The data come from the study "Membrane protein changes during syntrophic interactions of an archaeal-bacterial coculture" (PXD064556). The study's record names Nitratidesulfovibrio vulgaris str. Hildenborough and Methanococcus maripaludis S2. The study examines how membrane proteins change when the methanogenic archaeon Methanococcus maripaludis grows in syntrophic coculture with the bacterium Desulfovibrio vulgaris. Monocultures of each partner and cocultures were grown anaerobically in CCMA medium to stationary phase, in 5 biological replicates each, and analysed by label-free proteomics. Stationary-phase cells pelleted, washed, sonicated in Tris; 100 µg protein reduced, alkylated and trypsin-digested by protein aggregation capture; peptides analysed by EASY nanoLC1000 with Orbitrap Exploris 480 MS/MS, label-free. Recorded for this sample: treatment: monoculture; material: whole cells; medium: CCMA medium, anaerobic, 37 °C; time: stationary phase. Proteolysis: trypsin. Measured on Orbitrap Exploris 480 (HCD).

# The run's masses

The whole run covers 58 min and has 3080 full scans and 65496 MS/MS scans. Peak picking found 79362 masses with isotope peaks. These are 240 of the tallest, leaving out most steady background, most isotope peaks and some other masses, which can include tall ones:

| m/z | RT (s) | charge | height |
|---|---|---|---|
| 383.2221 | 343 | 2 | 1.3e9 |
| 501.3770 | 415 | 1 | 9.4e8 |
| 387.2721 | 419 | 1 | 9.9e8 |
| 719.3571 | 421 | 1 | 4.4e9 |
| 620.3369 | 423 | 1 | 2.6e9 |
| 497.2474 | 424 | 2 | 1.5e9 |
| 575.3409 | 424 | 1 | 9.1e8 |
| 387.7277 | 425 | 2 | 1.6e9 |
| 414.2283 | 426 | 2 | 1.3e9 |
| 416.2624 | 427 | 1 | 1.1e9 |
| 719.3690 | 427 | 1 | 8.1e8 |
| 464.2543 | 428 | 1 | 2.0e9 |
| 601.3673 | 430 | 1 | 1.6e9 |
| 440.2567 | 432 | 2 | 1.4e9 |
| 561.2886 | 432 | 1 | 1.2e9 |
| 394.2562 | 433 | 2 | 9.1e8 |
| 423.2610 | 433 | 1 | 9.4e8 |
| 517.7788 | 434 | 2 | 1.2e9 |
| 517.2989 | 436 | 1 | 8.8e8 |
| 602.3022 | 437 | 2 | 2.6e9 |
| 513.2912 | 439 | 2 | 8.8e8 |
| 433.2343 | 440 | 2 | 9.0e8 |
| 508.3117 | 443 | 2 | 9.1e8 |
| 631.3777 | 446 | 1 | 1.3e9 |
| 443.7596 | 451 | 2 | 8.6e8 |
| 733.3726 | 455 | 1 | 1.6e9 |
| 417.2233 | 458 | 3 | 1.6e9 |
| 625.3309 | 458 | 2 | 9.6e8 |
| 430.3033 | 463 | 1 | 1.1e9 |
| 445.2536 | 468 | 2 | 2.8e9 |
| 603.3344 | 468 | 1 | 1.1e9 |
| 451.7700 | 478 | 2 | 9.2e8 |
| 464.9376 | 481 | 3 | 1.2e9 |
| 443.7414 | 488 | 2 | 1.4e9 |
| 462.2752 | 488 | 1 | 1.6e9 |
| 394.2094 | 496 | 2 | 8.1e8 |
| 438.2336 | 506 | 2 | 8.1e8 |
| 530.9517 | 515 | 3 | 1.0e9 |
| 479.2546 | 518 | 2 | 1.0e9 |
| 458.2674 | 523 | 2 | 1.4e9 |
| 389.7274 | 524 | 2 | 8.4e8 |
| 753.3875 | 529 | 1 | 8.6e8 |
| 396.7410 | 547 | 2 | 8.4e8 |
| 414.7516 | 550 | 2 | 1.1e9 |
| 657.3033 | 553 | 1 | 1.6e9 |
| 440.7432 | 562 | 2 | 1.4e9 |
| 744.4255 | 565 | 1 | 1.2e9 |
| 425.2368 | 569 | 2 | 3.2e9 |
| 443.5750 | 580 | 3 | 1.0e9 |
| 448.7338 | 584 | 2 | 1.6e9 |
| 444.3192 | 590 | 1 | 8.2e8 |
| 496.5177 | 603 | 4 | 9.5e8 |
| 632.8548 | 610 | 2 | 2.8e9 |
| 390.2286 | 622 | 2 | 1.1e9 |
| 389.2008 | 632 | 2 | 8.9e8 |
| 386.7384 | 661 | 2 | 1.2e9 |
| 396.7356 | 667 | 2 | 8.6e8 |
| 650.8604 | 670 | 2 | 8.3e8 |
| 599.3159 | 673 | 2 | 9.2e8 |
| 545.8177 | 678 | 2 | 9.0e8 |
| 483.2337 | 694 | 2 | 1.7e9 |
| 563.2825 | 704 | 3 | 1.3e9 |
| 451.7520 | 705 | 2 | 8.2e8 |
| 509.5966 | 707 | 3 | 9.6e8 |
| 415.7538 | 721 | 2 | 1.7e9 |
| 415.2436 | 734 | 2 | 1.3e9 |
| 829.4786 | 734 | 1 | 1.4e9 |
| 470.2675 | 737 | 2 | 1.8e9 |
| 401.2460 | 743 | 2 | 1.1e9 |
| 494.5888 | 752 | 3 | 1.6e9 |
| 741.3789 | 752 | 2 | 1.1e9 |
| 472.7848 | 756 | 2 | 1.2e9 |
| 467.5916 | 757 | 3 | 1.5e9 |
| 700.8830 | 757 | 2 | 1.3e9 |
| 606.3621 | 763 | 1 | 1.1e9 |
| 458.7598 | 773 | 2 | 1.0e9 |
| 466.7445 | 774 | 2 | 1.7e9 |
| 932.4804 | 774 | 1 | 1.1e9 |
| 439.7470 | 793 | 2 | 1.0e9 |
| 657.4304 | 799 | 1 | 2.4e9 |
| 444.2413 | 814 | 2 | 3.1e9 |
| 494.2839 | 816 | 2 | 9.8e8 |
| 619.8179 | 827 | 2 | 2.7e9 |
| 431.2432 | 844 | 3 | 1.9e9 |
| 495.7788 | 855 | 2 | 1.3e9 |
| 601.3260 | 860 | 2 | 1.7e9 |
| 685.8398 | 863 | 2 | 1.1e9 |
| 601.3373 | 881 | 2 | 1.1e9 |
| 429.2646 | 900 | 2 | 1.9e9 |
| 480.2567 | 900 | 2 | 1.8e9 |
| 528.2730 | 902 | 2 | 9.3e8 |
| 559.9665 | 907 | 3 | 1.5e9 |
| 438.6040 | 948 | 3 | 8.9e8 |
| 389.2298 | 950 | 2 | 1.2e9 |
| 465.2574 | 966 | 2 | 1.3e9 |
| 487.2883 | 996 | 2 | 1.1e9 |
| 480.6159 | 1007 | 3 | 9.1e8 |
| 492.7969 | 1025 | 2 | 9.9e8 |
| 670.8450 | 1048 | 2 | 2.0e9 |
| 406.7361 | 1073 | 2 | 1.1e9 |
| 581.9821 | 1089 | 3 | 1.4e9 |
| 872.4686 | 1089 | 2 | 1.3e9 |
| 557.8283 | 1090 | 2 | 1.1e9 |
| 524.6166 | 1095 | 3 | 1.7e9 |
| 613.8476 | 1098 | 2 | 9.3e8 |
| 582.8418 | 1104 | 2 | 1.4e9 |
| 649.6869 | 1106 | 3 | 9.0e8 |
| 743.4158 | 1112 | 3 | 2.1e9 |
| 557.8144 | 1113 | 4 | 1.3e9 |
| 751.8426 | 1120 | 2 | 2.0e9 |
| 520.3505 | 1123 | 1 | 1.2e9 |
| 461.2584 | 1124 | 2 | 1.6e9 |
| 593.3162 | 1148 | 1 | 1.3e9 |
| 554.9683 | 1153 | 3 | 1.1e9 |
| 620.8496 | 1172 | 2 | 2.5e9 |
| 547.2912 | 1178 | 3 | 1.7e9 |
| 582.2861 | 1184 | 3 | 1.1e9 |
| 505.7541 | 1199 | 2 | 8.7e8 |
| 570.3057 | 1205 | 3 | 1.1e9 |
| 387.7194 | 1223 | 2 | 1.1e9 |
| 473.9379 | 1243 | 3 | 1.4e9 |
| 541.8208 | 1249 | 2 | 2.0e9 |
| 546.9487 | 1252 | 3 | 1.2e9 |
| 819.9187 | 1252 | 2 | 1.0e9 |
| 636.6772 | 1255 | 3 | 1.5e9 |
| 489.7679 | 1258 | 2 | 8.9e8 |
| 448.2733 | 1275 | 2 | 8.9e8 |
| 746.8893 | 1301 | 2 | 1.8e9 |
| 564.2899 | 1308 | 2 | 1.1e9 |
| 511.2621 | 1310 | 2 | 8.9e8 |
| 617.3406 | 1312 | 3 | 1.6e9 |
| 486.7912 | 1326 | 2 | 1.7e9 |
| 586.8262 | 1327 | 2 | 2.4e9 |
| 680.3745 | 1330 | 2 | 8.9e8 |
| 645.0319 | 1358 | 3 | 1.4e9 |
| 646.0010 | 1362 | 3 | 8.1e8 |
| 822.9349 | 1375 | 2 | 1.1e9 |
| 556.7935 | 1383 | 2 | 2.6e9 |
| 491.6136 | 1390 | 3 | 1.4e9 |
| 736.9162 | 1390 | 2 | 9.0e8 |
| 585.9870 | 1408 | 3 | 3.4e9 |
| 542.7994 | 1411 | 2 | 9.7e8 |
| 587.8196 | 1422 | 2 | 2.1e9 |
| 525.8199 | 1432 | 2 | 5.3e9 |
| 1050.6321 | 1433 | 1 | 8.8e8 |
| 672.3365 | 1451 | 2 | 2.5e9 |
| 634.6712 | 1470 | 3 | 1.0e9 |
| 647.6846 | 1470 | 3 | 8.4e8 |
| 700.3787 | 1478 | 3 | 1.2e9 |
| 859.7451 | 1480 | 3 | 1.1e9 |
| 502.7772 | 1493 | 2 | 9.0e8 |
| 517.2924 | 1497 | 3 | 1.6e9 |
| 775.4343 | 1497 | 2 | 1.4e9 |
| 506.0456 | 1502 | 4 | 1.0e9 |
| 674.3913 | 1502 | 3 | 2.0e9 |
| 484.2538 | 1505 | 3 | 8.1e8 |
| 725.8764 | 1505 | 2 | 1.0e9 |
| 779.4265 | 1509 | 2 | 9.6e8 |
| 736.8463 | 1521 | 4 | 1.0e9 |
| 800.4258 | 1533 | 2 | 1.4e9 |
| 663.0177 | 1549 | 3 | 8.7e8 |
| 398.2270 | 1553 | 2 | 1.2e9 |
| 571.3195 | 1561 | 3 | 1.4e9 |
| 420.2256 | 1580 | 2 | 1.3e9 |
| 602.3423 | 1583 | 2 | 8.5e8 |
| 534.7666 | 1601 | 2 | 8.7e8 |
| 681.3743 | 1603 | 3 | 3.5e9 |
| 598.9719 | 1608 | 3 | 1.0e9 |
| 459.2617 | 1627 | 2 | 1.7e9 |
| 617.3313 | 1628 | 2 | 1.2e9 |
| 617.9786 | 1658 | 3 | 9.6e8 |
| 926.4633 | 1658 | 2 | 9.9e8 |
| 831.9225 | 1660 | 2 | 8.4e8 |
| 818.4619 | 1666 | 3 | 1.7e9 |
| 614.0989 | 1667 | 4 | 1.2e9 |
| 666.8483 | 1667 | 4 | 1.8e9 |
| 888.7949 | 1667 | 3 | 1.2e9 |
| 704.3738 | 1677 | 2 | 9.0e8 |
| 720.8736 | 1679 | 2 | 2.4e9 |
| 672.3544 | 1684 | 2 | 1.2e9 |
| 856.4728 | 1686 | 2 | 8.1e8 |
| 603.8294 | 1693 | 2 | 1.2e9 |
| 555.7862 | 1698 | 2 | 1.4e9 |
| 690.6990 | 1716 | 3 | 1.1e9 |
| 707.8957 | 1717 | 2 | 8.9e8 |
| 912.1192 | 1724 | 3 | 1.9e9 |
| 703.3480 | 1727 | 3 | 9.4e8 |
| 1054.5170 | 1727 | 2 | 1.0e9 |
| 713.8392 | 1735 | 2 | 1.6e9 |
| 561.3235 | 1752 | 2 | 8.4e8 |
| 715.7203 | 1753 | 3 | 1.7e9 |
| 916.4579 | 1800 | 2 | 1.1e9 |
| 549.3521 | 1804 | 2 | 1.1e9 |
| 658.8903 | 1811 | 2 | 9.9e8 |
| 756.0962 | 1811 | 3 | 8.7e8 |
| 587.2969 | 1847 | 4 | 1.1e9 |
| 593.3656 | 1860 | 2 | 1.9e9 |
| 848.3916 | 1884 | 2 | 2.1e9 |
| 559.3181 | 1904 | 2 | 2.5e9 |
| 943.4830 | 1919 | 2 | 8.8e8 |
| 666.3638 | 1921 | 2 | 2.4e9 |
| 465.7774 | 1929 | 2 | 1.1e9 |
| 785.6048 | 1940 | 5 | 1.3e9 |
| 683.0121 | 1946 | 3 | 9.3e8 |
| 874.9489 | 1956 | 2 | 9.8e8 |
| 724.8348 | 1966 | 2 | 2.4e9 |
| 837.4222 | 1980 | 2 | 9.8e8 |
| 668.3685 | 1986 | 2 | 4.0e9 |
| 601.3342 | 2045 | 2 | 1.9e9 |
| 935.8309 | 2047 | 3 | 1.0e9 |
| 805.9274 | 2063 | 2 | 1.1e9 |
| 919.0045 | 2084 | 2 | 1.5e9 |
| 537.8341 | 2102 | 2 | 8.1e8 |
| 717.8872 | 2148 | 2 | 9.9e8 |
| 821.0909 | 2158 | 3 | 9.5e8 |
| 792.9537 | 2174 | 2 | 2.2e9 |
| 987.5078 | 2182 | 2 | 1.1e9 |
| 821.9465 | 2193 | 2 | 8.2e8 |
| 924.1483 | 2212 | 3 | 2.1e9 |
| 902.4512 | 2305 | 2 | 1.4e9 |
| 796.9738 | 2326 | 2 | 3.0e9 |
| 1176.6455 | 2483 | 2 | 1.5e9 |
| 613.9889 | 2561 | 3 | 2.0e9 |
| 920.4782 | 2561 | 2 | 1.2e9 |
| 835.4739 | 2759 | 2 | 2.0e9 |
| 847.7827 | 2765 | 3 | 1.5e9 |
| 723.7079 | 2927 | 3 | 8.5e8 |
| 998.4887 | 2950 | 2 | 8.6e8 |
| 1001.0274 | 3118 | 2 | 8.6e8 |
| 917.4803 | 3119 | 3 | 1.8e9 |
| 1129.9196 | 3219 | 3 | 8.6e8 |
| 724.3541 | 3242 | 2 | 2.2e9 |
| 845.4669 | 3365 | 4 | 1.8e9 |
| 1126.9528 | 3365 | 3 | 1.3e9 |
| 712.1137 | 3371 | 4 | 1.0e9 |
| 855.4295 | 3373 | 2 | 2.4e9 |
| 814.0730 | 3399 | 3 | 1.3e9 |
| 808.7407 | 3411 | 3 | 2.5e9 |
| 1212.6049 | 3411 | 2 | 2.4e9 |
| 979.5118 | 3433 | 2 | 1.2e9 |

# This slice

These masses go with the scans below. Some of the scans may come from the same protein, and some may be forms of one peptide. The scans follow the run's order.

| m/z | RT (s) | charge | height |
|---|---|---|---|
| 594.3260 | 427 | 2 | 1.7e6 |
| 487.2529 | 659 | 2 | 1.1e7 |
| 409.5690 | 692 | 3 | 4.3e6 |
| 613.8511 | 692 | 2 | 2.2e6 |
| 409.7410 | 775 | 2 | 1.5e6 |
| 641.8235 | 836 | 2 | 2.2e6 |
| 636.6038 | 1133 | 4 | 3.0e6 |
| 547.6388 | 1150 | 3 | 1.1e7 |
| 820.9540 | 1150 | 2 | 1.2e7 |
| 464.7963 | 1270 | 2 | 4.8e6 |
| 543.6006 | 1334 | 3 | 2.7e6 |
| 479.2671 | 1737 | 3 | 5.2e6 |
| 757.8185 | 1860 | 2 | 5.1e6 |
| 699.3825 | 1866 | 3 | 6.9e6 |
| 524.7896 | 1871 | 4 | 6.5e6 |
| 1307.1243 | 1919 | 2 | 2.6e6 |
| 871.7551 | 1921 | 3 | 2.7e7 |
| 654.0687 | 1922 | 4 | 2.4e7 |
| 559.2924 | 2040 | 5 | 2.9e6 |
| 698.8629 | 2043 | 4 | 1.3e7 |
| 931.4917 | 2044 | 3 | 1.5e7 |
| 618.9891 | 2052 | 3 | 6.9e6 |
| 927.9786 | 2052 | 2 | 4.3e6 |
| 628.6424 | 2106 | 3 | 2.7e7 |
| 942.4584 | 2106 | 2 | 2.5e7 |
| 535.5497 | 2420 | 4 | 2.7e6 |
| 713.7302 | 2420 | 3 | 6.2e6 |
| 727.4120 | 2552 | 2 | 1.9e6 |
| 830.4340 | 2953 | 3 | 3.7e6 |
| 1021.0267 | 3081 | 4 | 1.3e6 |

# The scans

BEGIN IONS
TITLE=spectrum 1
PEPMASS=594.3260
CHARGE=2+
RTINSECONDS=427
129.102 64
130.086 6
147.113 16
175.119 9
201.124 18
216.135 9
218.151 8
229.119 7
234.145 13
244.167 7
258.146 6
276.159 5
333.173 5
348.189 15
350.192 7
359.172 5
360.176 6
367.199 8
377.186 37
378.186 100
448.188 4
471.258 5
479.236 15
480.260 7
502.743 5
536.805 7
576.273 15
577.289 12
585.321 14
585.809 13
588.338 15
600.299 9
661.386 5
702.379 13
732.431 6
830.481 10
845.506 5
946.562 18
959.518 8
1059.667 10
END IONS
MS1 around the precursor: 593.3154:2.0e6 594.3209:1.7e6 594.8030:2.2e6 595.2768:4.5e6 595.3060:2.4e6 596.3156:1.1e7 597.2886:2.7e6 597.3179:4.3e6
Identified fragments: 147.113 -> y1; 234.145 -> y2; 588.338 -> y5; 702.379 -> y6; 830.481 -> y7; 959.518 -> y8; 480.260 -> y8^2; 536.805 -> y9^2; 229.119 -> b2; 600.299 -> b5; 129.102 -> y1-H2O; 130.086 -> y1-NH3; 216.135 -> y2-H2O; 471.258 -> y8-H2O^2; 201.124 -> a2; 585.321 -> p-H2O^2; 585.809 -> p-NH3^2
Match: DLEKNPEKSK, 90%
Protein: UvrABC system protein B (uvrB, Q6LZA2)

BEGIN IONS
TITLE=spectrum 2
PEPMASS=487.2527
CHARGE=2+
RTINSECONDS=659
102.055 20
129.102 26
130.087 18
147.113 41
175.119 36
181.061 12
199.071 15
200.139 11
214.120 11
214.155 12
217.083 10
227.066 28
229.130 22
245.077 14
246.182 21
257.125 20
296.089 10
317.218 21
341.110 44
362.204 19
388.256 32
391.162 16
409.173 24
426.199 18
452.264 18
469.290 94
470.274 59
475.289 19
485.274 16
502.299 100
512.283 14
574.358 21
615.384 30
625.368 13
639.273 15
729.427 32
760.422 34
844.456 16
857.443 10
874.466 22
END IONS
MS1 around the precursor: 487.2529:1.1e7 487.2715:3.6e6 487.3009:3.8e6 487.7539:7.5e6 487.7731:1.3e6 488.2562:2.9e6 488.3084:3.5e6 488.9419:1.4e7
Identified fragments: 147.113 -> y1; 246.182 -> y2; 317.218 -> y3; 388.256 -> y4; 502.299 -> y5; 615.384 -> y6; 729.427 -> y7; 844.456 -> y8; 245.077 -> b2; 129.102 -> y1-H2O; 130.087 -> y1-NH3; 485.274 -> y5-NH3; 227.066 -> b2-H2O; 341.110 -> b3-H2O; 639.273 -> b6-H2O; 102.055 -> a1; 217.083 -> a2; 257.125 -> int. NAA
Match: EDNINAAVK, 99%
Protein: DUF373 family protein (MMP1109, Q6LY82)

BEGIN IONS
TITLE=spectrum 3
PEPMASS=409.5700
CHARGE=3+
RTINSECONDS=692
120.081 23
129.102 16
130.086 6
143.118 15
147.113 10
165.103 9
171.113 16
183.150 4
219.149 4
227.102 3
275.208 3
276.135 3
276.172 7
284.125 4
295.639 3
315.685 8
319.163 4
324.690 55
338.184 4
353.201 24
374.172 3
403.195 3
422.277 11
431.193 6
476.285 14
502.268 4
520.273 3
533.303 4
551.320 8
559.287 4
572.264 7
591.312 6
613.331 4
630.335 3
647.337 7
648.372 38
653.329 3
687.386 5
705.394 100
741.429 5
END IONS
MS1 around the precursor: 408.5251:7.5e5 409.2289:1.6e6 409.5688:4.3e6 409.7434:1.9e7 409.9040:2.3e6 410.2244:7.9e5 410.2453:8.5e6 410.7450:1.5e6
Identified fragments: 147.113 -> y1; 613.331 -> y5; 741.429 -> y6; 476.285 -> y8^2; 276.135 -> b2; 129.102 -> y1-H2O; 130.086 -> y1-NH3; 120.081 -> Imm-F
Match: FQPLKHSELK, 90%
Protein: Protein MMP0546 (MMP0546, Q6LZS7)

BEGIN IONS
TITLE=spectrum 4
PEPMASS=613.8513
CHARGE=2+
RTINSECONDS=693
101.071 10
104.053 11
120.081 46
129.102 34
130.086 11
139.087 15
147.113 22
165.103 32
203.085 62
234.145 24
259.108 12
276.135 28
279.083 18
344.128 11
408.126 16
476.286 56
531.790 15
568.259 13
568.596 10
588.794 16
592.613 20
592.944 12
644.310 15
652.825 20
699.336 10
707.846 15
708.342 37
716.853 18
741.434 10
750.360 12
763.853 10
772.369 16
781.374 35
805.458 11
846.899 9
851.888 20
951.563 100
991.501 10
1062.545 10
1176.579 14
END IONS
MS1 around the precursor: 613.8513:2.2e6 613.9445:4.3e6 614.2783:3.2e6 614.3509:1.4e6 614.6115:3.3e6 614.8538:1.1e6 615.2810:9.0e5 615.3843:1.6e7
Same neutral mass as scan 3, at another charge and at about the same time. Shared peaks include that scan's b2, y1 and y8^2.
Identified fragments: 147.113 -> y1; 951.563 -> y8; 476.286 -> y8^2; 276.135 -> b2; 129.102 -> y1-H2O; 130.086 -> y1-NH3; 259.108 -> b2-NH3; 531.790 -> b9-H2O^2; 101.071 -> Imm-Q; 120.081 -> Imm-F
Match: FQPLKHSELK, 90%
Protein: Protein MMP0546 (MMP0546, Q6LZS7)
Likely also present: M(+15.99)MEQQNAQIRDNMSK (3+), giving 234.145 -> y2; 279.083 -> b2; 408.126 -> b3; 750.360 -> y6; 991.501 -> y8; 1062.545 -> y9; 1176.579 -> y10

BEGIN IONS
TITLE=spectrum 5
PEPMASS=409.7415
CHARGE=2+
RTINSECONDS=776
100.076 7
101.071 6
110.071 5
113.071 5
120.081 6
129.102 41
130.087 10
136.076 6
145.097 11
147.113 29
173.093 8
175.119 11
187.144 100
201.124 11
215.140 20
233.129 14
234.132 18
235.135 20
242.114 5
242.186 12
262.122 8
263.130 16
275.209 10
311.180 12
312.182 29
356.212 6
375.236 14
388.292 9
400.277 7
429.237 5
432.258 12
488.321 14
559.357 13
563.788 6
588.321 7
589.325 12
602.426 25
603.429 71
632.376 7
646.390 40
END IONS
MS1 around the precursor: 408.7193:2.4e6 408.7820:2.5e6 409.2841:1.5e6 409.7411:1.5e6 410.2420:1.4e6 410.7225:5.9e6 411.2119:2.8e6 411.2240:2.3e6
Identified fragments: 175.119 -> y1; 375.236 -> y3; 488.321 -> y4; 559.357 -> y5; 646.390 -> y6; 173.093 -> b2; 242.114 -> b3-H2O; 145.097 -> a2
Match: ATSAILSR, 99%
Protein: UvrABC system protein B (uvrB, Q6LZA2)

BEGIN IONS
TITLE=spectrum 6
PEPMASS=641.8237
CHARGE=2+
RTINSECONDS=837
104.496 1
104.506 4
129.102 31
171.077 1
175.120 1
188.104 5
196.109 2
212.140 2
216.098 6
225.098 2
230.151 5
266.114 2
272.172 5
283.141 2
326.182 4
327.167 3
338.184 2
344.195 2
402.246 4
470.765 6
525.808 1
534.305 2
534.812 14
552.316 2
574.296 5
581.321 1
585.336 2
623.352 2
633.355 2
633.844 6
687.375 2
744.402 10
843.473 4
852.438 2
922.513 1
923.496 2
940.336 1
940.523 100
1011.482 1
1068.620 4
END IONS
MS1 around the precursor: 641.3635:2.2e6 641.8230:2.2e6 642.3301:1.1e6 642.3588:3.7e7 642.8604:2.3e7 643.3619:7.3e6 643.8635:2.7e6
Identified fragments: 175.120 -> y1; 272.172 -> y2; 852.438 -> y8; 1011.482 -> b10
Match: ETSISAAVHDPR, 90%
Protein: Protein MMP0546 (MMP0546, Q6LZS7)
Likely also present: NTKPVGIGDNLR (2+), giving 216.098 -> b2; 344.195 -> b3; 402.246 -> y3; 574.296 -> y5; 687.375 -> y6; 744.402 -> y7; 843.473 -> y8; 940.523 -> y9; 1068.620 -> y10

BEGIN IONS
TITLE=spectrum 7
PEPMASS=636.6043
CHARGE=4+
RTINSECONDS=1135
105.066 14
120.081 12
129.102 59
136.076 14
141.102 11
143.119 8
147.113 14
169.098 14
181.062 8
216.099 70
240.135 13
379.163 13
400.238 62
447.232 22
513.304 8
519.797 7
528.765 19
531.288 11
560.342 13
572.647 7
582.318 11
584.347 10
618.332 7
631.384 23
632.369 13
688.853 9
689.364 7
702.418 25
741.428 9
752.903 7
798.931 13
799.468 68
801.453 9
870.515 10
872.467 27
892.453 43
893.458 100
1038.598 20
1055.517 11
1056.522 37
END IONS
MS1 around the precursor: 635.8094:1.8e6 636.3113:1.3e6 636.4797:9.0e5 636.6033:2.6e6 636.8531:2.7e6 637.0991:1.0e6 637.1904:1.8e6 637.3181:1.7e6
Identified fragments: no ion series assigned
Match: unknown

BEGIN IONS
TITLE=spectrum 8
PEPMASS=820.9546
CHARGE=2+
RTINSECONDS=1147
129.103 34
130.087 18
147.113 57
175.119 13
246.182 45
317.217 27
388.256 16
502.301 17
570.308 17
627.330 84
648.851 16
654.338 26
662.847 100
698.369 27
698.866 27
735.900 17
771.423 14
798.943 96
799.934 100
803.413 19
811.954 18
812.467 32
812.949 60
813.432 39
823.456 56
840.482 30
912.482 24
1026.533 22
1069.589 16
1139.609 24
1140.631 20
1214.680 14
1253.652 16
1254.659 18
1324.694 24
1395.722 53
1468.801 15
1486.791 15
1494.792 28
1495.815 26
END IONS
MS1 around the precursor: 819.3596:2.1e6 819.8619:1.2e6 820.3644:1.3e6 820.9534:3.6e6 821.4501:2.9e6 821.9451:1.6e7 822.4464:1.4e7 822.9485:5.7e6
Compared with scan 2, the neutral mass is about 667.40 Da heavier. The peaks in common include scan 2's y1, y2, y3, y4 and y5. Moved by the same mass: scan 2's b2 to 912.482 (b8 here).
Identified fragments: 147.113 -> y1; 246.182 -> y2; 317.217 -> y3; 388.256 -> y4; 502.301 -> y5; 912.482 -> b8; 1026.533 -> b9; 1139.609 -> b10; 570.308 -> b10^2; 1253.652 -> b11; 627.330 -> b11^2; 1324.694 -> b12; 662.847 -> b12^2; 1395.722 -> b13; 698.369 -> b13^2; 1494.792 -> b14; 129.103 -> y1-H2O; 130.087 -> y1-NH3; 654.338 -> b12-NH3^2; 811.954 -> p-H2O^2; 698.866 -> b13^2 M+1; 1254.659 -> b11 M+1
Match: TPILSREDNINAAVK, 98%
Protein: DUF373 family protein (MMP1109, Q6LY82)

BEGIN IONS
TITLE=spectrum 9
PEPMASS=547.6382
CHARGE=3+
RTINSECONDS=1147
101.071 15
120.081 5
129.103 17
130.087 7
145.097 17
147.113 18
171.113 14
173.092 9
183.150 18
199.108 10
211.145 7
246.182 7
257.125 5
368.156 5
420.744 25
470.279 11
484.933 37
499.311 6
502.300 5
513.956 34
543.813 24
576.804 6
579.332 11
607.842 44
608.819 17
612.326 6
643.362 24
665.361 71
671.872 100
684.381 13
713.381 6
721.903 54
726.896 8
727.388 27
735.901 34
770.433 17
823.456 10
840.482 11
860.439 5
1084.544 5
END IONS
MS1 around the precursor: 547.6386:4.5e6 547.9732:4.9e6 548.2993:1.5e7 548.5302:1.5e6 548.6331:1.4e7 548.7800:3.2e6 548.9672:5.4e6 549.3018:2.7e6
The same neutral mass as scan 8, in a different charge state and at about the same time. The peaks in common include scan 8's y1, y2 and y5.
Identified fragments: 147.113 -> y1; 246.182 -> y2; 502.300 -> y5; 608.819 -> y11^2; 665.361 -> y12^2; 721.903 -> y13^2; 770.433 -> y14^2; 513.956 -> y14^3; 199.108 -> b2; 129.103 -> y1-H2O; 130.087 -> y1-NH3; 171.113 -> a2; 257.125 -> int. NAA
Match: TPILSREDNINAAVK, 99%
Protein: DUF373 family protein (MMP1109, Q6LY82)

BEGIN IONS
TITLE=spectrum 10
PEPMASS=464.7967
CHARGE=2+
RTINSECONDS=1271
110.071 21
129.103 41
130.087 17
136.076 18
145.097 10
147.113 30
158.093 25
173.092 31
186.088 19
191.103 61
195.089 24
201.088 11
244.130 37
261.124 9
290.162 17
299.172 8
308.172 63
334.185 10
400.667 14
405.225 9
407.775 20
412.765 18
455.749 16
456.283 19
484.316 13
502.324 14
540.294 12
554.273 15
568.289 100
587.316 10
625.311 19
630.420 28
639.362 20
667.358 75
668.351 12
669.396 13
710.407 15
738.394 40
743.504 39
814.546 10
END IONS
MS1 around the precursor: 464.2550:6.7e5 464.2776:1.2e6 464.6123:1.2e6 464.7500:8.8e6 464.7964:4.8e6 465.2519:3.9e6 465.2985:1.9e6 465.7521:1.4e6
Identified fragments: 147.113 -> y1; 502.324 -> y4; 630.420 -> y5; 743.504 -> y6; 814.546 -> y7; 407.775 -> y7^2; 186.088 -> b2; 299.172 -> b3; 129.103 -> y1-H2O; 130.087 -> y1-NH3; 484.316 -> y4-H2O; 158.093 -> a2; 456.283 -> p-NH3^2
Match: NAIKILEK, 40% / NAIK(+42.01)SILK, 30% / NALLKLEK, 10% / other, 20%

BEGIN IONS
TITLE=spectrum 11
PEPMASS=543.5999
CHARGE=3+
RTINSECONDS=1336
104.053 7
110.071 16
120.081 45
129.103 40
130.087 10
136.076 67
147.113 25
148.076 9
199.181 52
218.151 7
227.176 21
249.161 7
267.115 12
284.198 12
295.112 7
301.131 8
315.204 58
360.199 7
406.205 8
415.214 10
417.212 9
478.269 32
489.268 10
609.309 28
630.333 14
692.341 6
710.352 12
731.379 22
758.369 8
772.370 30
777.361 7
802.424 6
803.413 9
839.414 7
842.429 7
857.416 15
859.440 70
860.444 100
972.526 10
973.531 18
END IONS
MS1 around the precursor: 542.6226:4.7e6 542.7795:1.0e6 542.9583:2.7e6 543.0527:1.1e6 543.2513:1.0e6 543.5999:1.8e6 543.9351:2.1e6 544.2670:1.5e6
Identified fragments: 147.113 -> y1; 218.151 -> y2; 315.204 -> y3; 478.269 -> y4; 609.309 -> y5; 772.370 -> y6; 710.352 -> b6; 857.416 -> b7; 129.103 -> y1-H2O; 130.087 -> y1-NH3; 692.341 -> b6-H2O; 839.414 -> b7-H2O; 267.115 -> int. YM-CO; 295.112 -> int. YM; 104.053 -> Imm-M; 110.071 -> Imm-H; 120.081 -> Imm-F; 136.076 -> Imm-Y
Match: KHEIDSFYMYPAK, 50% / KHELDSFYMYPAK, 50%
Protein: UvrABC system protein B (uvrB, Q6LZA2)

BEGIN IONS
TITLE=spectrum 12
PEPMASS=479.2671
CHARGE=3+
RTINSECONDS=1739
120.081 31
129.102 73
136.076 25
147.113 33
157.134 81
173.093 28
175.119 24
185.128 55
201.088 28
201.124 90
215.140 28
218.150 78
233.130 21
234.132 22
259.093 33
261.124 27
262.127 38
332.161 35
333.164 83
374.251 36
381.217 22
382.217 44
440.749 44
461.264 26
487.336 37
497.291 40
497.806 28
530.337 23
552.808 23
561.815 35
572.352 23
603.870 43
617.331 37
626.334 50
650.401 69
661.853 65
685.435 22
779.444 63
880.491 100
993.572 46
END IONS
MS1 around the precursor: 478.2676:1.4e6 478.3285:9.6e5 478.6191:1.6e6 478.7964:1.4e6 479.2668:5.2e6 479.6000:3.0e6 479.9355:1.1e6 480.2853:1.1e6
Identified fragments: 175.119 -> y1; 374.251 -> y3; 487.336 -> y4; 650.401 -> y5; 779.444 -> y6; 880.491 -> y7; 440.749 -> y7^2; 993.572 -> y8; 497.291 -> y8^2; 561.815 -> y9^2; 626.334 -> y10^2; 661.853 -> y11^2; 185.128 -> b2; 381.217 -> y6-H2O^2; 552.808 -> y9-H2O^2; 617.331 -> y10-H2O^2; 157.134 -> a2; 173.093 -> int. AE-CO; 201.088 -> int. AE; 215.140 -> int. LT; 259.093 -> int. EE; 136.076 -> Imm-Y
Match: LAEELTEYLAKR, 99%
Protein: UvrABC system protein B (uvrB, Q6LZA2)

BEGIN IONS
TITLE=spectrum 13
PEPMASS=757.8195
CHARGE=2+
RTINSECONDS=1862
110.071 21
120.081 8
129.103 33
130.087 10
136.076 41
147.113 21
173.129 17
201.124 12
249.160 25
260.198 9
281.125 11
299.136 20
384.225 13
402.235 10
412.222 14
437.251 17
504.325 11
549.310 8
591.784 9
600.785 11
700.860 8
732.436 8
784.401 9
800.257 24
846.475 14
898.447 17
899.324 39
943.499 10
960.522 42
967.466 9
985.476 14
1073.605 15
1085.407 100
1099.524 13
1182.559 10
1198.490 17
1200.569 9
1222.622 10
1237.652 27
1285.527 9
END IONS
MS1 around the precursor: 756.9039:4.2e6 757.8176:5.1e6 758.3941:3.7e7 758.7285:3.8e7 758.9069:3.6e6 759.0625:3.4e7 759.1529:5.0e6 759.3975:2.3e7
Identified fragments: no ion series assigned
Match: unassigned

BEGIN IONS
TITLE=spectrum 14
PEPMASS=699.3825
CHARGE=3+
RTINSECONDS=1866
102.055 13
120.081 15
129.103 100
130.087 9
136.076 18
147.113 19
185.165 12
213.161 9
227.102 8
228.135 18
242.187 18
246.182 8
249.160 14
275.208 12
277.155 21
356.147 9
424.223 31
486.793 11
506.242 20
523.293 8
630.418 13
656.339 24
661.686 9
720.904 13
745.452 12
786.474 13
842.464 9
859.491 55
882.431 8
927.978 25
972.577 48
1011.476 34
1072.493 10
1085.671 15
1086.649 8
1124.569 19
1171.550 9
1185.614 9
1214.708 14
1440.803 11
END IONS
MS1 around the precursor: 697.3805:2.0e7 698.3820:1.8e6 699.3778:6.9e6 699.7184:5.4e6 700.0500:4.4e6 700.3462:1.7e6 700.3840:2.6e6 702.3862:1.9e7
Identified fragments: 147.113 -> y1; 275.208 -> y2; 630.418 -> y5; 745.452 -> y6; 859.491 -> y7; 972.577 -> y8; 486.793 -> y8^2; 1085.671 -> y9; 1214.708 -> y10; 1440.803 -> y12; 720.904 -> y12^2; 927.978 -> y16^2; 661.686 -> y17^3; 242.187 -> b2; 656.339 -> b6; 882.431 -> b8; 1011.476 -> b9; 506.242 -> b9^2; 1124.569 -> b10; 129.103 -> y1-H2O; 130.087 -> y1-NH3; 842.464 -> y7-NH3; 227.102 -> int. PE; 228.135 -> int. LN; 356.147 -> int. PEE; 102.055 -> Imm-E
Match: LKNGENPEEILNDLEIKK, 99%
Protein: DNA-directed RNA polymerase subunit Rpo10 (rpo10, Q6LXM4)

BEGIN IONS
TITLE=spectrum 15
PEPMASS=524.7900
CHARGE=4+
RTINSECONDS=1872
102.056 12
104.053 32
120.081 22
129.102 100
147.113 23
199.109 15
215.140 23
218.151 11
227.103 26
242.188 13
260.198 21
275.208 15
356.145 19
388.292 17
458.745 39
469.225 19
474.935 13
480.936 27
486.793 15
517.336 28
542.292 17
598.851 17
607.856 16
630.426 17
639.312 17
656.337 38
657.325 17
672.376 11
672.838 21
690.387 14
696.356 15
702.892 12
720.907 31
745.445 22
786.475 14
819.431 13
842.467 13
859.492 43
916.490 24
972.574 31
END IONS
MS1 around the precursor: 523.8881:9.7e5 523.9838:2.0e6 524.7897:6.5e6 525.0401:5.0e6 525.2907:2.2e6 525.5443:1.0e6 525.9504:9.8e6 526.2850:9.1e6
Same neutral mass as scan 14, at another charge and at about the same time. Shared peaks include scan 14's y1, y2, y5, y6, y7, y8, y8^2 and y12^2.
Identified fragments: 147.113 -> y1; 275.208 -> y2; 388.292 -> y3; 517.336 -> y4; 630.426 -> y5; 745.445 -> y6; 859.492 -> y7; 972.574 -> y8; 486.793 -> y8^2; 607.856 -> y10^2; 672.376 -> y11^2; 720.907 -> y12^2; 480.936 -> y12^3; 242.188 -> b2; 542.292 -> b5; 656.337 -> b6; 129.102 -> y1-H2O; 842.467 -> y7-NH3; 598.851 -> y10-H2O^2; 639.312 -> b6-NH3; 199.109 -> int. PE-CO; 227.103 -> int. PE; 356.145 -> int. PEE; 696.356 -> int. PEEILN; 102.056 -> Imm-E
Match: LKNGENPEEILNDLEIKK, 99%
Protein: DNA-directed RNA polymerase subunit Rpo10 (rpo10, Q6LXM4)

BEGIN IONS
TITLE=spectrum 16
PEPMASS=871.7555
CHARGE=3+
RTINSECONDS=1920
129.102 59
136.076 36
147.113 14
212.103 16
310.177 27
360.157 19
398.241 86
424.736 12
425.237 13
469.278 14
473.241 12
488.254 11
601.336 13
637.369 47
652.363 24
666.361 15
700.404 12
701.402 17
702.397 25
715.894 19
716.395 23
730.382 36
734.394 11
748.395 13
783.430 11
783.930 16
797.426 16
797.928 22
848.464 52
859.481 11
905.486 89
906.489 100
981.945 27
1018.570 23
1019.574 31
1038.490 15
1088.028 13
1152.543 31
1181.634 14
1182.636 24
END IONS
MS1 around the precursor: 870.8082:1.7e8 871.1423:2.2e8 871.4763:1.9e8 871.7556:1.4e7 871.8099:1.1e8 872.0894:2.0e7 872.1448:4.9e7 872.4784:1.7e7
Identified fragments: 147.113 -> y1; 310.177 -> y2; 981.945 -> b16^2; 1038.490 -> b17^2; 1088.028 -> b18^2; 1152.543 -> b19^2; 129.102 -> y1-H2O; 748.395 -> y6-H2O; 136.076 -> Imm-Y
Match: MFASHRLDNDRELFDDIVEYK, 90%
Protein: DNA-directed RNA polymerase subunit Rpo10 (rpo10, Q6LXM4)
Likely also present: KMVEEIKPDFIVYIGPNPAAPGPK (3+), giving 398.241 -> y4; 469.278 -> y5; 488.254 -> b4; 637.369 -> y7; 730.382 -> b6; 848.464 -> y9; 905.486 -> y10; 1018.570 -> y11; 1181.634 -> y12

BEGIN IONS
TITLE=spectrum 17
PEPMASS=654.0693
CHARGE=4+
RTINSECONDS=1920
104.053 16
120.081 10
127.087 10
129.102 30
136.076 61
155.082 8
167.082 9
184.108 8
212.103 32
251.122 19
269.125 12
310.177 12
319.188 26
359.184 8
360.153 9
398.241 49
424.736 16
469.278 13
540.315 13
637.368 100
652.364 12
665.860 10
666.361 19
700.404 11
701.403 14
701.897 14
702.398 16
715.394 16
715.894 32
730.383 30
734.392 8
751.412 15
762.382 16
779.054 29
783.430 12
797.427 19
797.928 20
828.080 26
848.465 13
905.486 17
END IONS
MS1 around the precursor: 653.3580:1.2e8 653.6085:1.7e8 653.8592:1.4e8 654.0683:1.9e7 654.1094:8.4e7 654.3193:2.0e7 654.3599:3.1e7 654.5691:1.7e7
Identified fragments: 310.177 -> y2; 779.054 -> y19^3; 828.080 -> y20^3; 129.102 -> y1-H2O; 762.382 -> y12-H2O^2; 251.122 -> a2; 104.053 -> Imm-M; 120.081 -> Imm-F; 136.076 -> Imm-Y
Match: MFASHRLDNDRELFDDIVEYK, 60% / other, 40%
Protein: DNA-directed RNA polymerase subunit Rpo10 (rpo10, Q6LXM4), if the peptide is right
Likely also present: KMVEEIKPDFIVYIGPNPAAPGPK (4+), giving 398.241 -> y4; 469.278 -> y5; 540.315 -> y6; 637.368 -> y7; 730.383 -> b6; 751.412 -> y8; 848.465 -> y9; 905.486 -> y10

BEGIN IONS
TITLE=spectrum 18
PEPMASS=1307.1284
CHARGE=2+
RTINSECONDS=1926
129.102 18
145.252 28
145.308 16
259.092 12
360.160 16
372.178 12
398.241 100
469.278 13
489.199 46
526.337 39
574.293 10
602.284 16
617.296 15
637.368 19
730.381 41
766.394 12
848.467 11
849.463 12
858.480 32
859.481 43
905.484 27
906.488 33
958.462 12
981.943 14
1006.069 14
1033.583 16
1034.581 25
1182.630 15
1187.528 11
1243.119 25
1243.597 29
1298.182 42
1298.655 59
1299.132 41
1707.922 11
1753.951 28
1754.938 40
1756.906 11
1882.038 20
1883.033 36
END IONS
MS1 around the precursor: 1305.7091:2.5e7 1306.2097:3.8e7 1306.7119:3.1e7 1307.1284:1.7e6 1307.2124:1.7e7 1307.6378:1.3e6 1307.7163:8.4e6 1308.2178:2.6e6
Identified fragments: 766.394 -> y6; 958.462 -> b8; 1187.528 -> b10; 981.943 -> b16^2; 129.102 -> y1-H2O
Match: MFASHRLDNDRELFDDIVEYK, 60% / other, 40%
Protein: DNA-directed RNA polymerase subunit Rpo10 (rpo10, Q6LXM4), if the peptide is right
Likely also present: KMVEEIKPDFIVYIGPNPAAPGPK (2+), giving 398.241 -> y4; 469.278 -> y5; 617.296 -> b5; 637.368 -> y7; 730.381 -> b6; 848.467 -> y9; 858.480 -> b7; 905.484 -> y10

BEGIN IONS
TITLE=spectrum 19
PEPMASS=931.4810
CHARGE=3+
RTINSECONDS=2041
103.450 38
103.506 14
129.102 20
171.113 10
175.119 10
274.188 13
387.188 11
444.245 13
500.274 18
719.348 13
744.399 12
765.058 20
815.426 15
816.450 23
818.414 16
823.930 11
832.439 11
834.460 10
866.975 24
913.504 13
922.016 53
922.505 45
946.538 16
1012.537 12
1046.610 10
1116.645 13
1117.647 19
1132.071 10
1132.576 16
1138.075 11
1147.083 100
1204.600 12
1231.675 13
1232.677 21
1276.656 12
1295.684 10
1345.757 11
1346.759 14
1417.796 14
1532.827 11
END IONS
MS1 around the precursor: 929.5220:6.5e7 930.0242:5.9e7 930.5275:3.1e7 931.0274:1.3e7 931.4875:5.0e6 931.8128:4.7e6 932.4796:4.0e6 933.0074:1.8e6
Identified fragments: 1295.684 -> y11; 1012.537 -> y18^2; 1147.083 -> y21^2; 1204.600 -> y22^2; 171.113 -> b2; 500.274 -> b5; 129.102 -> y1-H2O; 922.505 -> y7-H2O; 1138.075 -> y21-H2O^2; 387.188 -> int. GLTD
Match: LGLTDPGDSDVNSILGGIQHYDHLKK, 60% / other, 40%
Protein: DUF373 family protein (MMP1109, Q6LY82), if the peptide is right

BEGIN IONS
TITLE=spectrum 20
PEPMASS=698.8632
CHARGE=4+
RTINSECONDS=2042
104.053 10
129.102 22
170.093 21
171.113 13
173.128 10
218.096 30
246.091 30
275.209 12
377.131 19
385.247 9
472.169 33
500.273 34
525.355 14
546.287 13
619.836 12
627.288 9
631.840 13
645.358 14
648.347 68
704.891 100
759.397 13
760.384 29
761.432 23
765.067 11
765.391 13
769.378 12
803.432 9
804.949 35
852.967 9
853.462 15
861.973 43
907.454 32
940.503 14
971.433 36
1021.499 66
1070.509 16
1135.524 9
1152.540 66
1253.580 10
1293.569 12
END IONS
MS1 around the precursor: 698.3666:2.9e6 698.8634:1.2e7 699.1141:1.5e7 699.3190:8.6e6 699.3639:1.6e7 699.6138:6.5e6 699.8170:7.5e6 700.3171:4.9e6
Identified fragments: 275.209 -> y2; 525.355 -> y4; 803.432 -> y6; 940.503 -> y7; 619.836 -> y10^2; 648.347 -> y11^2; 704.891 -> y12^2; 761.432 -> y13^2; 804.949 -> y14^2; 861.973 -> y15^2; 765.067 -> y21^3; 171.113 -> b2; 385.247 -> b4; 500.273 -> b5; 769.378 -> b8; 971.433 -> b10; 1070.509 -> b11; 129.102 -> y1-H2O; 852.967 -> y15-H2O^2; 853.462 -> y15-NH3^2; 1253.580 -> b13-H2O; 472.169 -> int. PGDSD
Match: LGLTDPGDSDVNSILGGIQHYDHLKK, 99%
Protein: DUF373 family protein (MMP1109, Q6LY82)
Likely also present: NMMNFDVEELR (2+), giving 246.091 -> b2; 377.131 -> b3; 546.287 -> y4; 645.358 -> y5; 760.384 -> y6; 907.454 -> y7; 1021.499 -> y8; 1152.540 -> y9

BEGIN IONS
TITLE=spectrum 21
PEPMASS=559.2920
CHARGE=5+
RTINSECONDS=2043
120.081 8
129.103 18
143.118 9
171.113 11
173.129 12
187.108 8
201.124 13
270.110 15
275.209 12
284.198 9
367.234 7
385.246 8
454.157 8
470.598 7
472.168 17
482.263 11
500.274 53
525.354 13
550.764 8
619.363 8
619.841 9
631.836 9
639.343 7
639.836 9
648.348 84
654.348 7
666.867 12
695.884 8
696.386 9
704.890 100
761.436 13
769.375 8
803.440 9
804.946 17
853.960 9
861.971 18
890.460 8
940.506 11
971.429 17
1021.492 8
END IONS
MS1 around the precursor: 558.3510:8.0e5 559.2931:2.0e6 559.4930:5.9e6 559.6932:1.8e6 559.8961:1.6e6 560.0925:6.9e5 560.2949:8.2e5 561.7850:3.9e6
The same neutral mass as scan 20, at another charge and at about the same time. The peaks in common include that scan's y6, y7, y10^2, y11^2, y12^2, y13^2, y14^2 and y15^2.
Identified fragments: 275.209 -> y2; 525.354 -> y4; 803.440 -> y6; 940.506 -> y7; 619.841 -> y10^2; 648.348 -> y11^2; 704.890 -> y12^2; 761.436 -> y13^2; 804.946 -> y14^2; 861.971 -> y15^2; 171.113 -> b2; 284.198 -> b3; 385.246 -> b4; 500.274 -> b5; 654.348 -> b7; 769.375 -> b8; 971.429 -> b10; 129.103 -> y1-H2O; 639.343 -> y11-H2O^2; 639.836 -> y11-NH3^2; 695.884 -> y12-H2O^2; 367.234 -> b4-H2O; 482.263 -> b5-H2O; 143.118 -> a2; 173.129 -> int. SI-CO; 201.124 -> int. SI; 270.110 -> int. DPG; 472.168 -> int. PGDSD; 696.386 -> y12-H2O^2 M+1
Match: LGLTDPGDSDVNSILGGIQHYDHLKK, 99%
Protein: DUF373 family protein (MMP1109, Q6LY82)

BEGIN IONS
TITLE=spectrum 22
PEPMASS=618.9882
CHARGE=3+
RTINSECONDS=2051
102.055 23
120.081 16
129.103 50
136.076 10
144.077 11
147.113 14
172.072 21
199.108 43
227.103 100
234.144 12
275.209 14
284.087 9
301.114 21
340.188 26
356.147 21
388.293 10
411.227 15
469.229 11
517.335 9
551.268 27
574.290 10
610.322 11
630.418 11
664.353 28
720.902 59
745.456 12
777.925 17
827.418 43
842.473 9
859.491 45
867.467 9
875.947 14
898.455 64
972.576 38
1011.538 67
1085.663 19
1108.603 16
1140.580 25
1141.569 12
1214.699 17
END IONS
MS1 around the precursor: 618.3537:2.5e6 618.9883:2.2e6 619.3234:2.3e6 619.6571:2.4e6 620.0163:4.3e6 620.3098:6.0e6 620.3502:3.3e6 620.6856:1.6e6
Against scan 14, this peptide measures about 241.18 Da lighter. Recurring here: that scan's y1, y2, y5, y7, y8, y9, y10 and y12^2.
Identified fragments: 147.113 -> y1; 275.209 -> y2; 388.293 -> y3; 517.335 -> y4; 630.418 -> y5; 859.491 -> y7; 972.576 -> y8; 1085.663 -> y9; 1214.699 -> y10; 720.902 -> y12^2; 777.925 -> y13^2; 172.072 -> b2; 301.114 -> b3; 129.103 -> y1-H2O; 284.087 -> b3-NH3; 144.077 -> a2; 356.147 -> int. PEE; 469.229 -> int. PEEI; 102.055 -> Imm-E
Match: NGENPEEILNDLEIKK, 99%
Protein: DNA-directed RNA polymerase subunit Rpo10 (rpo10, Q6LXM4)

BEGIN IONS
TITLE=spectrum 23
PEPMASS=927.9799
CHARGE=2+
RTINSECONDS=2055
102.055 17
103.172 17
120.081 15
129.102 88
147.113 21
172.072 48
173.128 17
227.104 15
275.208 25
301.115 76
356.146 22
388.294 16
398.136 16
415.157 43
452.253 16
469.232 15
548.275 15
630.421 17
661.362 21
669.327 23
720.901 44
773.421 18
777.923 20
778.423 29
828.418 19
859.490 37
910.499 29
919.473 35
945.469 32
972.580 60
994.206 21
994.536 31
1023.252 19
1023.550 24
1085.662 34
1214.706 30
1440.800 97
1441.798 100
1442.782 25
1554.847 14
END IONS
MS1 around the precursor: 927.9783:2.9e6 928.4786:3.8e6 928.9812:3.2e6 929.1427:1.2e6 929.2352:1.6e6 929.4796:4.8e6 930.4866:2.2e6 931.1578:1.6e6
Same neutral mass as scan 22, in a different charge state and at about the same time. Shared peaks include that scan's y3, y5, y7, y8, y9, y10, y12^2 and y13^2.
Identified fragments: 147.113 -> y1; 275.208 -> y2; 388.294 -> y3; 630.421 -> y5; 859.490 -> y7; 972.580 -> y8; 1085.662 -> y9; 1214.706 -> y10; 1440.800 -> y12; 720.901 -> y12^2; 1554.847 -> y13; 777.923 -> y13^2; 172.072 -> b2; 301.115 -> b3; 415.157 -> b4; 129.102 -> y1-H2O; 398.136 -> b4-NH3; 919.473 -> p-NH3^2; 227.104 -> int. PE; 356.146 -> int. PEE; 469.232 -> int. PEEI; 102.055 -> Imm-E; 778.423 -> y13^2 M+1; 1441.798 -> y12 M+1
Match: NGENPEEILNDLEIKK, 99%
Protein: DNA-directed RNA polymerase subunit Rpo10 (rpo10, Q6LXM4)

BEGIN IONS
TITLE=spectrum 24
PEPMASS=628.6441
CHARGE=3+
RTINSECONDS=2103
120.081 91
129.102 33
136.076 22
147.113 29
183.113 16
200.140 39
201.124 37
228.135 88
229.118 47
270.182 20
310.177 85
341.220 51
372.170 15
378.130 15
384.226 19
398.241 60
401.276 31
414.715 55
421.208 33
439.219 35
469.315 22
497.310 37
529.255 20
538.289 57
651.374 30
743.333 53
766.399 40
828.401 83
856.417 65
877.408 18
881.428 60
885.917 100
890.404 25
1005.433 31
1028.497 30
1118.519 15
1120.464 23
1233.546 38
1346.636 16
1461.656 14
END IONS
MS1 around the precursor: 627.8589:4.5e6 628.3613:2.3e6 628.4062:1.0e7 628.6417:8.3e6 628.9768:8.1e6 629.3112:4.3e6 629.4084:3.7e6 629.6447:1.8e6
Identified fragments: 147.113 -> y1; 310.177 -> y2; 439.219 -> y3; 538.289 -> y4; 651.374 -> y5; 766.399 -> y6; 881.428 -> y7; 1028.497 -> y8; 828.401 -> y13^2; 885.917 -> y14^2; 229.118 -> b2; 743.333 -> b6; 372.170 -> b6^2; 856.417 -> b7; 1118.519 -> b9; 1233.546 -> b10; 1346.636 -> b11; 129.102 -> y1-H2O; 421.208 -> y3-H2O; 877.408 -> y14-NH3^2; 201.124 -> a2; 378.130 -> int. FDD; 120.081 -> Imm-F; 136.076 -> Imm-Y
Match: LDNDRELFDDIVEYK, 99%
Protein: DNA-directed RNA polymerase subunit Rpo10 (rpo10, Q6LXM4)

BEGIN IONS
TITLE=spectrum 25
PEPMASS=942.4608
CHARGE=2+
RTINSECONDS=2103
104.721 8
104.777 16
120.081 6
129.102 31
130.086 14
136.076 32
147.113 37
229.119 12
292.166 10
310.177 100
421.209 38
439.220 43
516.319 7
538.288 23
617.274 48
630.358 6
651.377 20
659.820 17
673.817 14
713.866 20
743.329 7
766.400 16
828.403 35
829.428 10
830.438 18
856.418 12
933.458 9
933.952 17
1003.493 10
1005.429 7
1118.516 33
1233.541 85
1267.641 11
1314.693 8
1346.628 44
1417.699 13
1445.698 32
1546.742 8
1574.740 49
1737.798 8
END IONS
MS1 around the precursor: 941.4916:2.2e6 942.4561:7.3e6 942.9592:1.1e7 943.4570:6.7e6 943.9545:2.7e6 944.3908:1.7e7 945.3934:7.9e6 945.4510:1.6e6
Same neutral mass as scan 24, in a different charge state and at about the same time. The peaks in common include scan 24's b11, y1, y2, y3, y4, y5, y6 and y13^2.
Identified fragments: 147.113 -> y1; 310.177 -> y2; 439.220 -> y3; 538.288 -> y4; 651.377 -> y5; 766.400 -> y6; 713.866 -> y11^2; 828.403 -> y13^2; 229.119 -> b2; 743.329 -> b6; 856.418 -> b7; 1003.493 -> b8; 1118.516 -> b9; 1233.541 -> b10; 617.274 -> b10^2; 1346.628 -> b11; 673.817 -> b11^2; 1445.698 -> b12; 1574.740 -> b13; 1737.798 -> b14; 129.102 -> y1-H2O; 130.086 -> y1-NH3; 292.166 -> y2-H2O; 421.209 -> y3-H2O; 1417.699 -> a12; 1546.742 -> a13; 933.458 -> p-H2O^2; 933.952 -> p-NH3^2; 120.081 -> Imm-F; 136.076 -> Imm-Y
Match: LDNDRELFDDIVEYK, 99%
Protein: DNA-directed RNA polymerase subunit Rpo10 (rpo10, Q6LXM4)

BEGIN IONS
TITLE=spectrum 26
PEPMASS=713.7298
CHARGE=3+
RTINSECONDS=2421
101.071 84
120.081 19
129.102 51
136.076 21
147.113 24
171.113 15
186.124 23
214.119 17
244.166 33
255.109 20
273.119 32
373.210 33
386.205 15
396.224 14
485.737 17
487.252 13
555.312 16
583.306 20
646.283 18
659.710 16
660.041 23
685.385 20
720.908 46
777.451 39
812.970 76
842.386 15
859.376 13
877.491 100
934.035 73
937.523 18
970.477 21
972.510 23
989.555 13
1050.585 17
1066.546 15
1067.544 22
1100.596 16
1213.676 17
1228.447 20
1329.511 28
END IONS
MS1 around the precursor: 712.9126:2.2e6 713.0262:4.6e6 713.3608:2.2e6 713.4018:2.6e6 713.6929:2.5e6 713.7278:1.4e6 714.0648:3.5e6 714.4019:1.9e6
Identified fragments: 147.113 -> y1; 373.210 -> y3; 487.252 -> y4; 972.510 -> y8; 1100.596 -> y9; 685.385 -> y12^2; 720.908 -> y13^2; 777.451 -> y14^2; 812.970 -> y15^2; 877.491 -> y16^2; 934.035 -> y17^2; 273.119 -> b3; 386.205 -> b4; 129.102 -> y1-H2O; 989.555 -> y18-NH3^2; 255.109 -> b3-H2O; 171.113 -> int. GL; 101.071 -> Imm-Q
Match: GSQLEAIAGLVKDLEKNPEK, 99%
Protein: UvrABC system protein B (uvrB, Q6LZA2)

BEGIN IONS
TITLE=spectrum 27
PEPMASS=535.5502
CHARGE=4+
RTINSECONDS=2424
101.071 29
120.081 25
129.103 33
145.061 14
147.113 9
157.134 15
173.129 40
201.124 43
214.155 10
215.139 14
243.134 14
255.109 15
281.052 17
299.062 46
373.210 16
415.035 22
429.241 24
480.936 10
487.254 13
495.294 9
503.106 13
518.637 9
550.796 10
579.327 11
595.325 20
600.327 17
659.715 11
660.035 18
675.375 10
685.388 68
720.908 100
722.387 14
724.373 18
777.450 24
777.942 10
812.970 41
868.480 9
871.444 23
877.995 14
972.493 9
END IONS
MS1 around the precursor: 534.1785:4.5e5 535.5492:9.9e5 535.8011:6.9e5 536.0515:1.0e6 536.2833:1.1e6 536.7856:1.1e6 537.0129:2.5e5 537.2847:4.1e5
The same neutral mass as scan 26, in a different charge state and at about the same time. Shared peaks include that scan's y1, y3, y4, y8, y12^2, y13^2, y14^2 and y15^2.
Identified fragments: 147.113 -> y1; 373.210 -> y3; 487.254 -> y4; 429.241 -> y7^2; 972.493 -> y8; 550.796 -> y9^2; 685.388 -> y12^2; 720.908 -> y13^2; 480.936 -> y13^3; 777.450 -> y14^2; 518.637 -> y14^3; 812.970 -> y15^2; 145.061 -> b2; 129.103 -> y1-H2O; 868.480 -> y16-H2O^2; 255.109 -> b3-H2O; 215.139 -> int. LE-CO; 243.134 -> int. LE; 101.071 -> Imm-Q
Match: GSQLEAIAGLVKDLEKNPEK, 99%
Protein: UvrABC system protein B (uvrB, Q6LZA2)

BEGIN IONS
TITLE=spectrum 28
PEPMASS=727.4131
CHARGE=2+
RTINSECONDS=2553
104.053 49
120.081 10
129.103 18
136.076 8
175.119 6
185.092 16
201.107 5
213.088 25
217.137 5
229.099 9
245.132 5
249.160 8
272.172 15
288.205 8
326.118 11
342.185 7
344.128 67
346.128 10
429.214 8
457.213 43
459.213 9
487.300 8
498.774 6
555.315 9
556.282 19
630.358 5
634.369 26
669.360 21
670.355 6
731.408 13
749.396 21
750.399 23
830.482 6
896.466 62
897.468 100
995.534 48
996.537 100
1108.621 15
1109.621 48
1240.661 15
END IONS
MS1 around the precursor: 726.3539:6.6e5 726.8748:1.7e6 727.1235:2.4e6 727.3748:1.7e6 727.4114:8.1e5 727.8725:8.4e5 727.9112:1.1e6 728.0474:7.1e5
Identified fragments: 129.103 -> y1-H2O; 630.358 -> b5-NH3; 249.160 -> a2; 120.081 -> Imm-F; 136.076 -> Imm-Y
Match: YLELKDIFVWK, 60% / other, 40%
Protein: DUF373 family protein (MMP1109, Q6LY82), if the peptide is right

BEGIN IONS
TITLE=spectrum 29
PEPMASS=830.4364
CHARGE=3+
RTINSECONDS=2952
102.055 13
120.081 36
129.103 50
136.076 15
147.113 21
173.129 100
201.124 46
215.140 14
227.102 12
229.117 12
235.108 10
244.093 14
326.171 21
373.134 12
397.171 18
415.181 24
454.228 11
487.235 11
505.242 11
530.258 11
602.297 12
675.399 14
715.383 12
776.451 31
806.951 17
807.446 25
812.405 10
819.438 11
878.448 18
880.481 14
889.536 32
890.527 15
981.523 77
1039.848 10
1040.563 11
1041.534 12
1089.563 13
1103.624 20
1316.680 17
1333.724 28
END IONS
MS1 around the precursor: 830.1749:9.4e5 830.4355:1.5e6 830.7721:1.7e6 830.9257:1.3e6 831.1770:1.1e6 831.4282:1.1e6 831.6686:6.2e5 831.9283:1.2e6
Identified fragments: 1333.724 -> y12; 981.523 -> y18^2; 415.181 -> b4; 1316.680 -> y12-NH3; 397.171 -> b4-H2O; 102.055 -> a1; 326.171 -> int. DIP; 530.258 -> int. PEVGF; 120.081 -> Imm-F
Match: EGLDIPEVGFVGILDADKEGFLR, 60% / other, 40%
Protein: UvrABC system protein B (uvrB, Q6LZA2), if the peptide is right

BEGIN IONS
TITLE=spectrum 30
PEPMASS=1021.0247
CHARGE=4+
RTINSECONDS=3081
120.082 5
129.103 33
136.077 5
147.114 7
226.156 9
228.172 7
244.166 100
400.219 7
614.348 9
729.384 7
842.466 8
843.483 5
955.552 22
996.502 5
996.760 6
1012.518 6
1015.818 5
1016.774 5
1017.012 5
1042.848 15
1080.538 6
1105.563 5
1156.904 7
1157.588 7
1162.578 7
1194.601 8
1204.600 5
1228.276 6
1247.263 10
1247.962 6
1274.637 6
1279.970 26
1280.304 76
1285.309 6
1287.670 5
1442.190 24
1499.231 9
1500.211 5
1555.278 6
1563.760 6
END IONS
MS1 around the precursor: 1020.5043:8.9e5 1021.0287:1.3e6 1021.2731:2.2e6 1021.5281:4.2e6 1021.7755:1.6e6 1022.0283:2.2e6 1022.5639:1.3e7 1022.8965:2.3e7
Identified fragments: 147.114 -> y1; 244.166 -> y2; 1563.760 -> y26^2; 1042.848 -> y26^3; 1080.538 -> y27^3; 1285.309 -> y33^3; 228.172 -> b2; 400.219 -> b4; 614.348 -> b6; 729.384 -> b7; 842.466 -> b8; 955.552 -> b9; 1279.970 -> b33^3; 129.103 -> y1-H2O; 226.156 -> y2-H2O; 1274.637 -> y21-H2O^2; 1016.774 -> p-NH3^4; 120.082 -> Imm-F; 136.077 -> Imm-Y; 1280.304 -> b33^3 M+1
Match: VKGDTLDIIPGYQDDILRVEMFGDEIDRIYELDPK, 60% / other, 40%
Protein: UvrABC system protein B (uvrB, Q6LZA2), if the peptide is right

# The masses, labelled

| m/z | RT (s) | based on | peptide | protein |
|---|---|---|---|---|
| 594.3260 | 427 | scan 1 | DLEKNPEKSK | uvrB |
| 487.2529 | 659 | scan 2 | EDNINAAVK | DUF373 family protein (Q6LY82) |
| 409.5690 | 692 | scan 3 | FQPLKHSELK | Protein MMP0546 (Q6LZS7) |
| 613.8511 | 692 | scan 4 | FQPLKHSELK | Protein MMP0546 (Q6LZS7) |
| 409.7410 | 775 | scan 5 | ATSAILSR | uvrB |
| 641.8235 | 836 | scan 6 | ETSISAAVHDPR | Protein MMP0546 (Q6LZS7) |
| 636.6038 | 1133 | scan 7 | unlabelled | - |
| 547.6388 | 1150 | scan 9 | TPILSREDNINAAVK | DUF373 family protein (Q6LY82) |
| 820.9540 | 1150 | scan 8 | TPILSREDNINAAVK | DUF373 family protein (Q6LY82) |
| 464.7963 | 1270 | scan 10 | NAIKILEK (only a guess) | - |
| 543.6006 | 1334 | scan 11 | KHEIDSFYMYPAK (I or L uncertain) | uvrB |
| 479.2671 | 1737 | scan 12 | LAEELTEYLAKR | uvrB |
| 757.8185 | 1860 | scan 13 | unlabelled | - |
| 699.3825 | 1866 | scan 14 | LKNGENPEEILNDLEIKK | rpo10 |
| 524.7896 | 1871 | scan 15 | LKNGENPEEILNDLEIKK | rpo10 |
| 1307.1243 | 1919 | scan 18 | MFASHRLDNDRELFDDIVEYK (uncertain) | rpo10, if the peptide is right |
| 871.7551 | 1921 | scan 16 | MFASHRLDNDRELFDDIVEYK | rpo10 |
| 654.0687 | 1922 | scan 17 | MFASHRLDNDRELFDDIVEYK (uncertain) | rpo10, if the peptide is right |
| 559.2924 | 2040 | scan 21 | LGLTDPGDSDVNSILGGIQHYDHLKK | DUF373 family protein (Q6LY82) |
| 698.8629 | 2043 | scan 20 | LGLTDPGDSDVNSILGGIQHYDHLKK | DUF373 family protein (Q6LY82) |
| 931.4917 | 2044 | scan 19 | LGLTDPGDSDVNSILGGIQHYDHLKK (uncertain) | DUF373 family protein (Q6LY82), if the peptide is right |
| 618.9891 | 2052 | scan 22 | NGENPEEILNDLEIKK | rpo10 |
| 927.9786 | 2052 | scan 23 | NGENPEEILNDLEIKK | rpo10 |
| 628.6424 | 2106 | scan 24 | LDNDRELFDDIVEYK | rpo10 |
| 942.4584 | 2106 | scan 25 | LDNDRELFDDIVEYK | rpo10 |
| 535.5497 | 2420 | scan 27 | GSQLEAIAGLVKDLEKNPEK | uvrB |
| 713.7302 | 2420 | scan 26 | GSQLEAIAGLVKDLEKNPEK | uvrB |
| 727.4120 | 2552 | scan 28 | YLELKDIFVWK (uncertain) | DUF373 family protein (Q6LY82), if the peptide is right |
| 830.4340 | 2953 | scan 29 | EGLDIPEVGFVGILDADKEGFLR (uncertain) | uvrB, if the peptide is right |
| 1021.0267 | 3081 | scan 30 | VKGDTLDIIPGYQDDILRVEMFGDEIDRIYELDPK (uncertain) | uvrB, if the peptide is right |

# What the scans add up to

- Scans 1, 5, 11, 12, 26 and 27: 5 peptides of UvrABC system protein B (uvrB, Q6LZA2). These scans cover residues 16-37, 129-136, 237-249 and 455-466 of its 646 residues. Scans 29 and 30 may belong here too.
- Scans 2, 8, 9, 20 and 21: 3 peptides of DUF373 family protein (MMP1109, Q6LY82). These scans cover residues 38-78 of its 369 residues. Scans 19 and 28 may belong here too.
- Scans 3, 4 and 6: 2 peptides of Protein MMP0546 (MMP0546, Q6LZS7). These scans cover residues 74-95 of its 203 residues.
- Scans 14, 15, 16, 22, 23, 24 and 25: 4 peptides of DNA-directed RNA polymerase subunit Rpo10 (rpo10, Q6LXM4). These scans cover residues 25-42 and 48-68 of its 68 residues. Scans 17 and 18 may belong here too.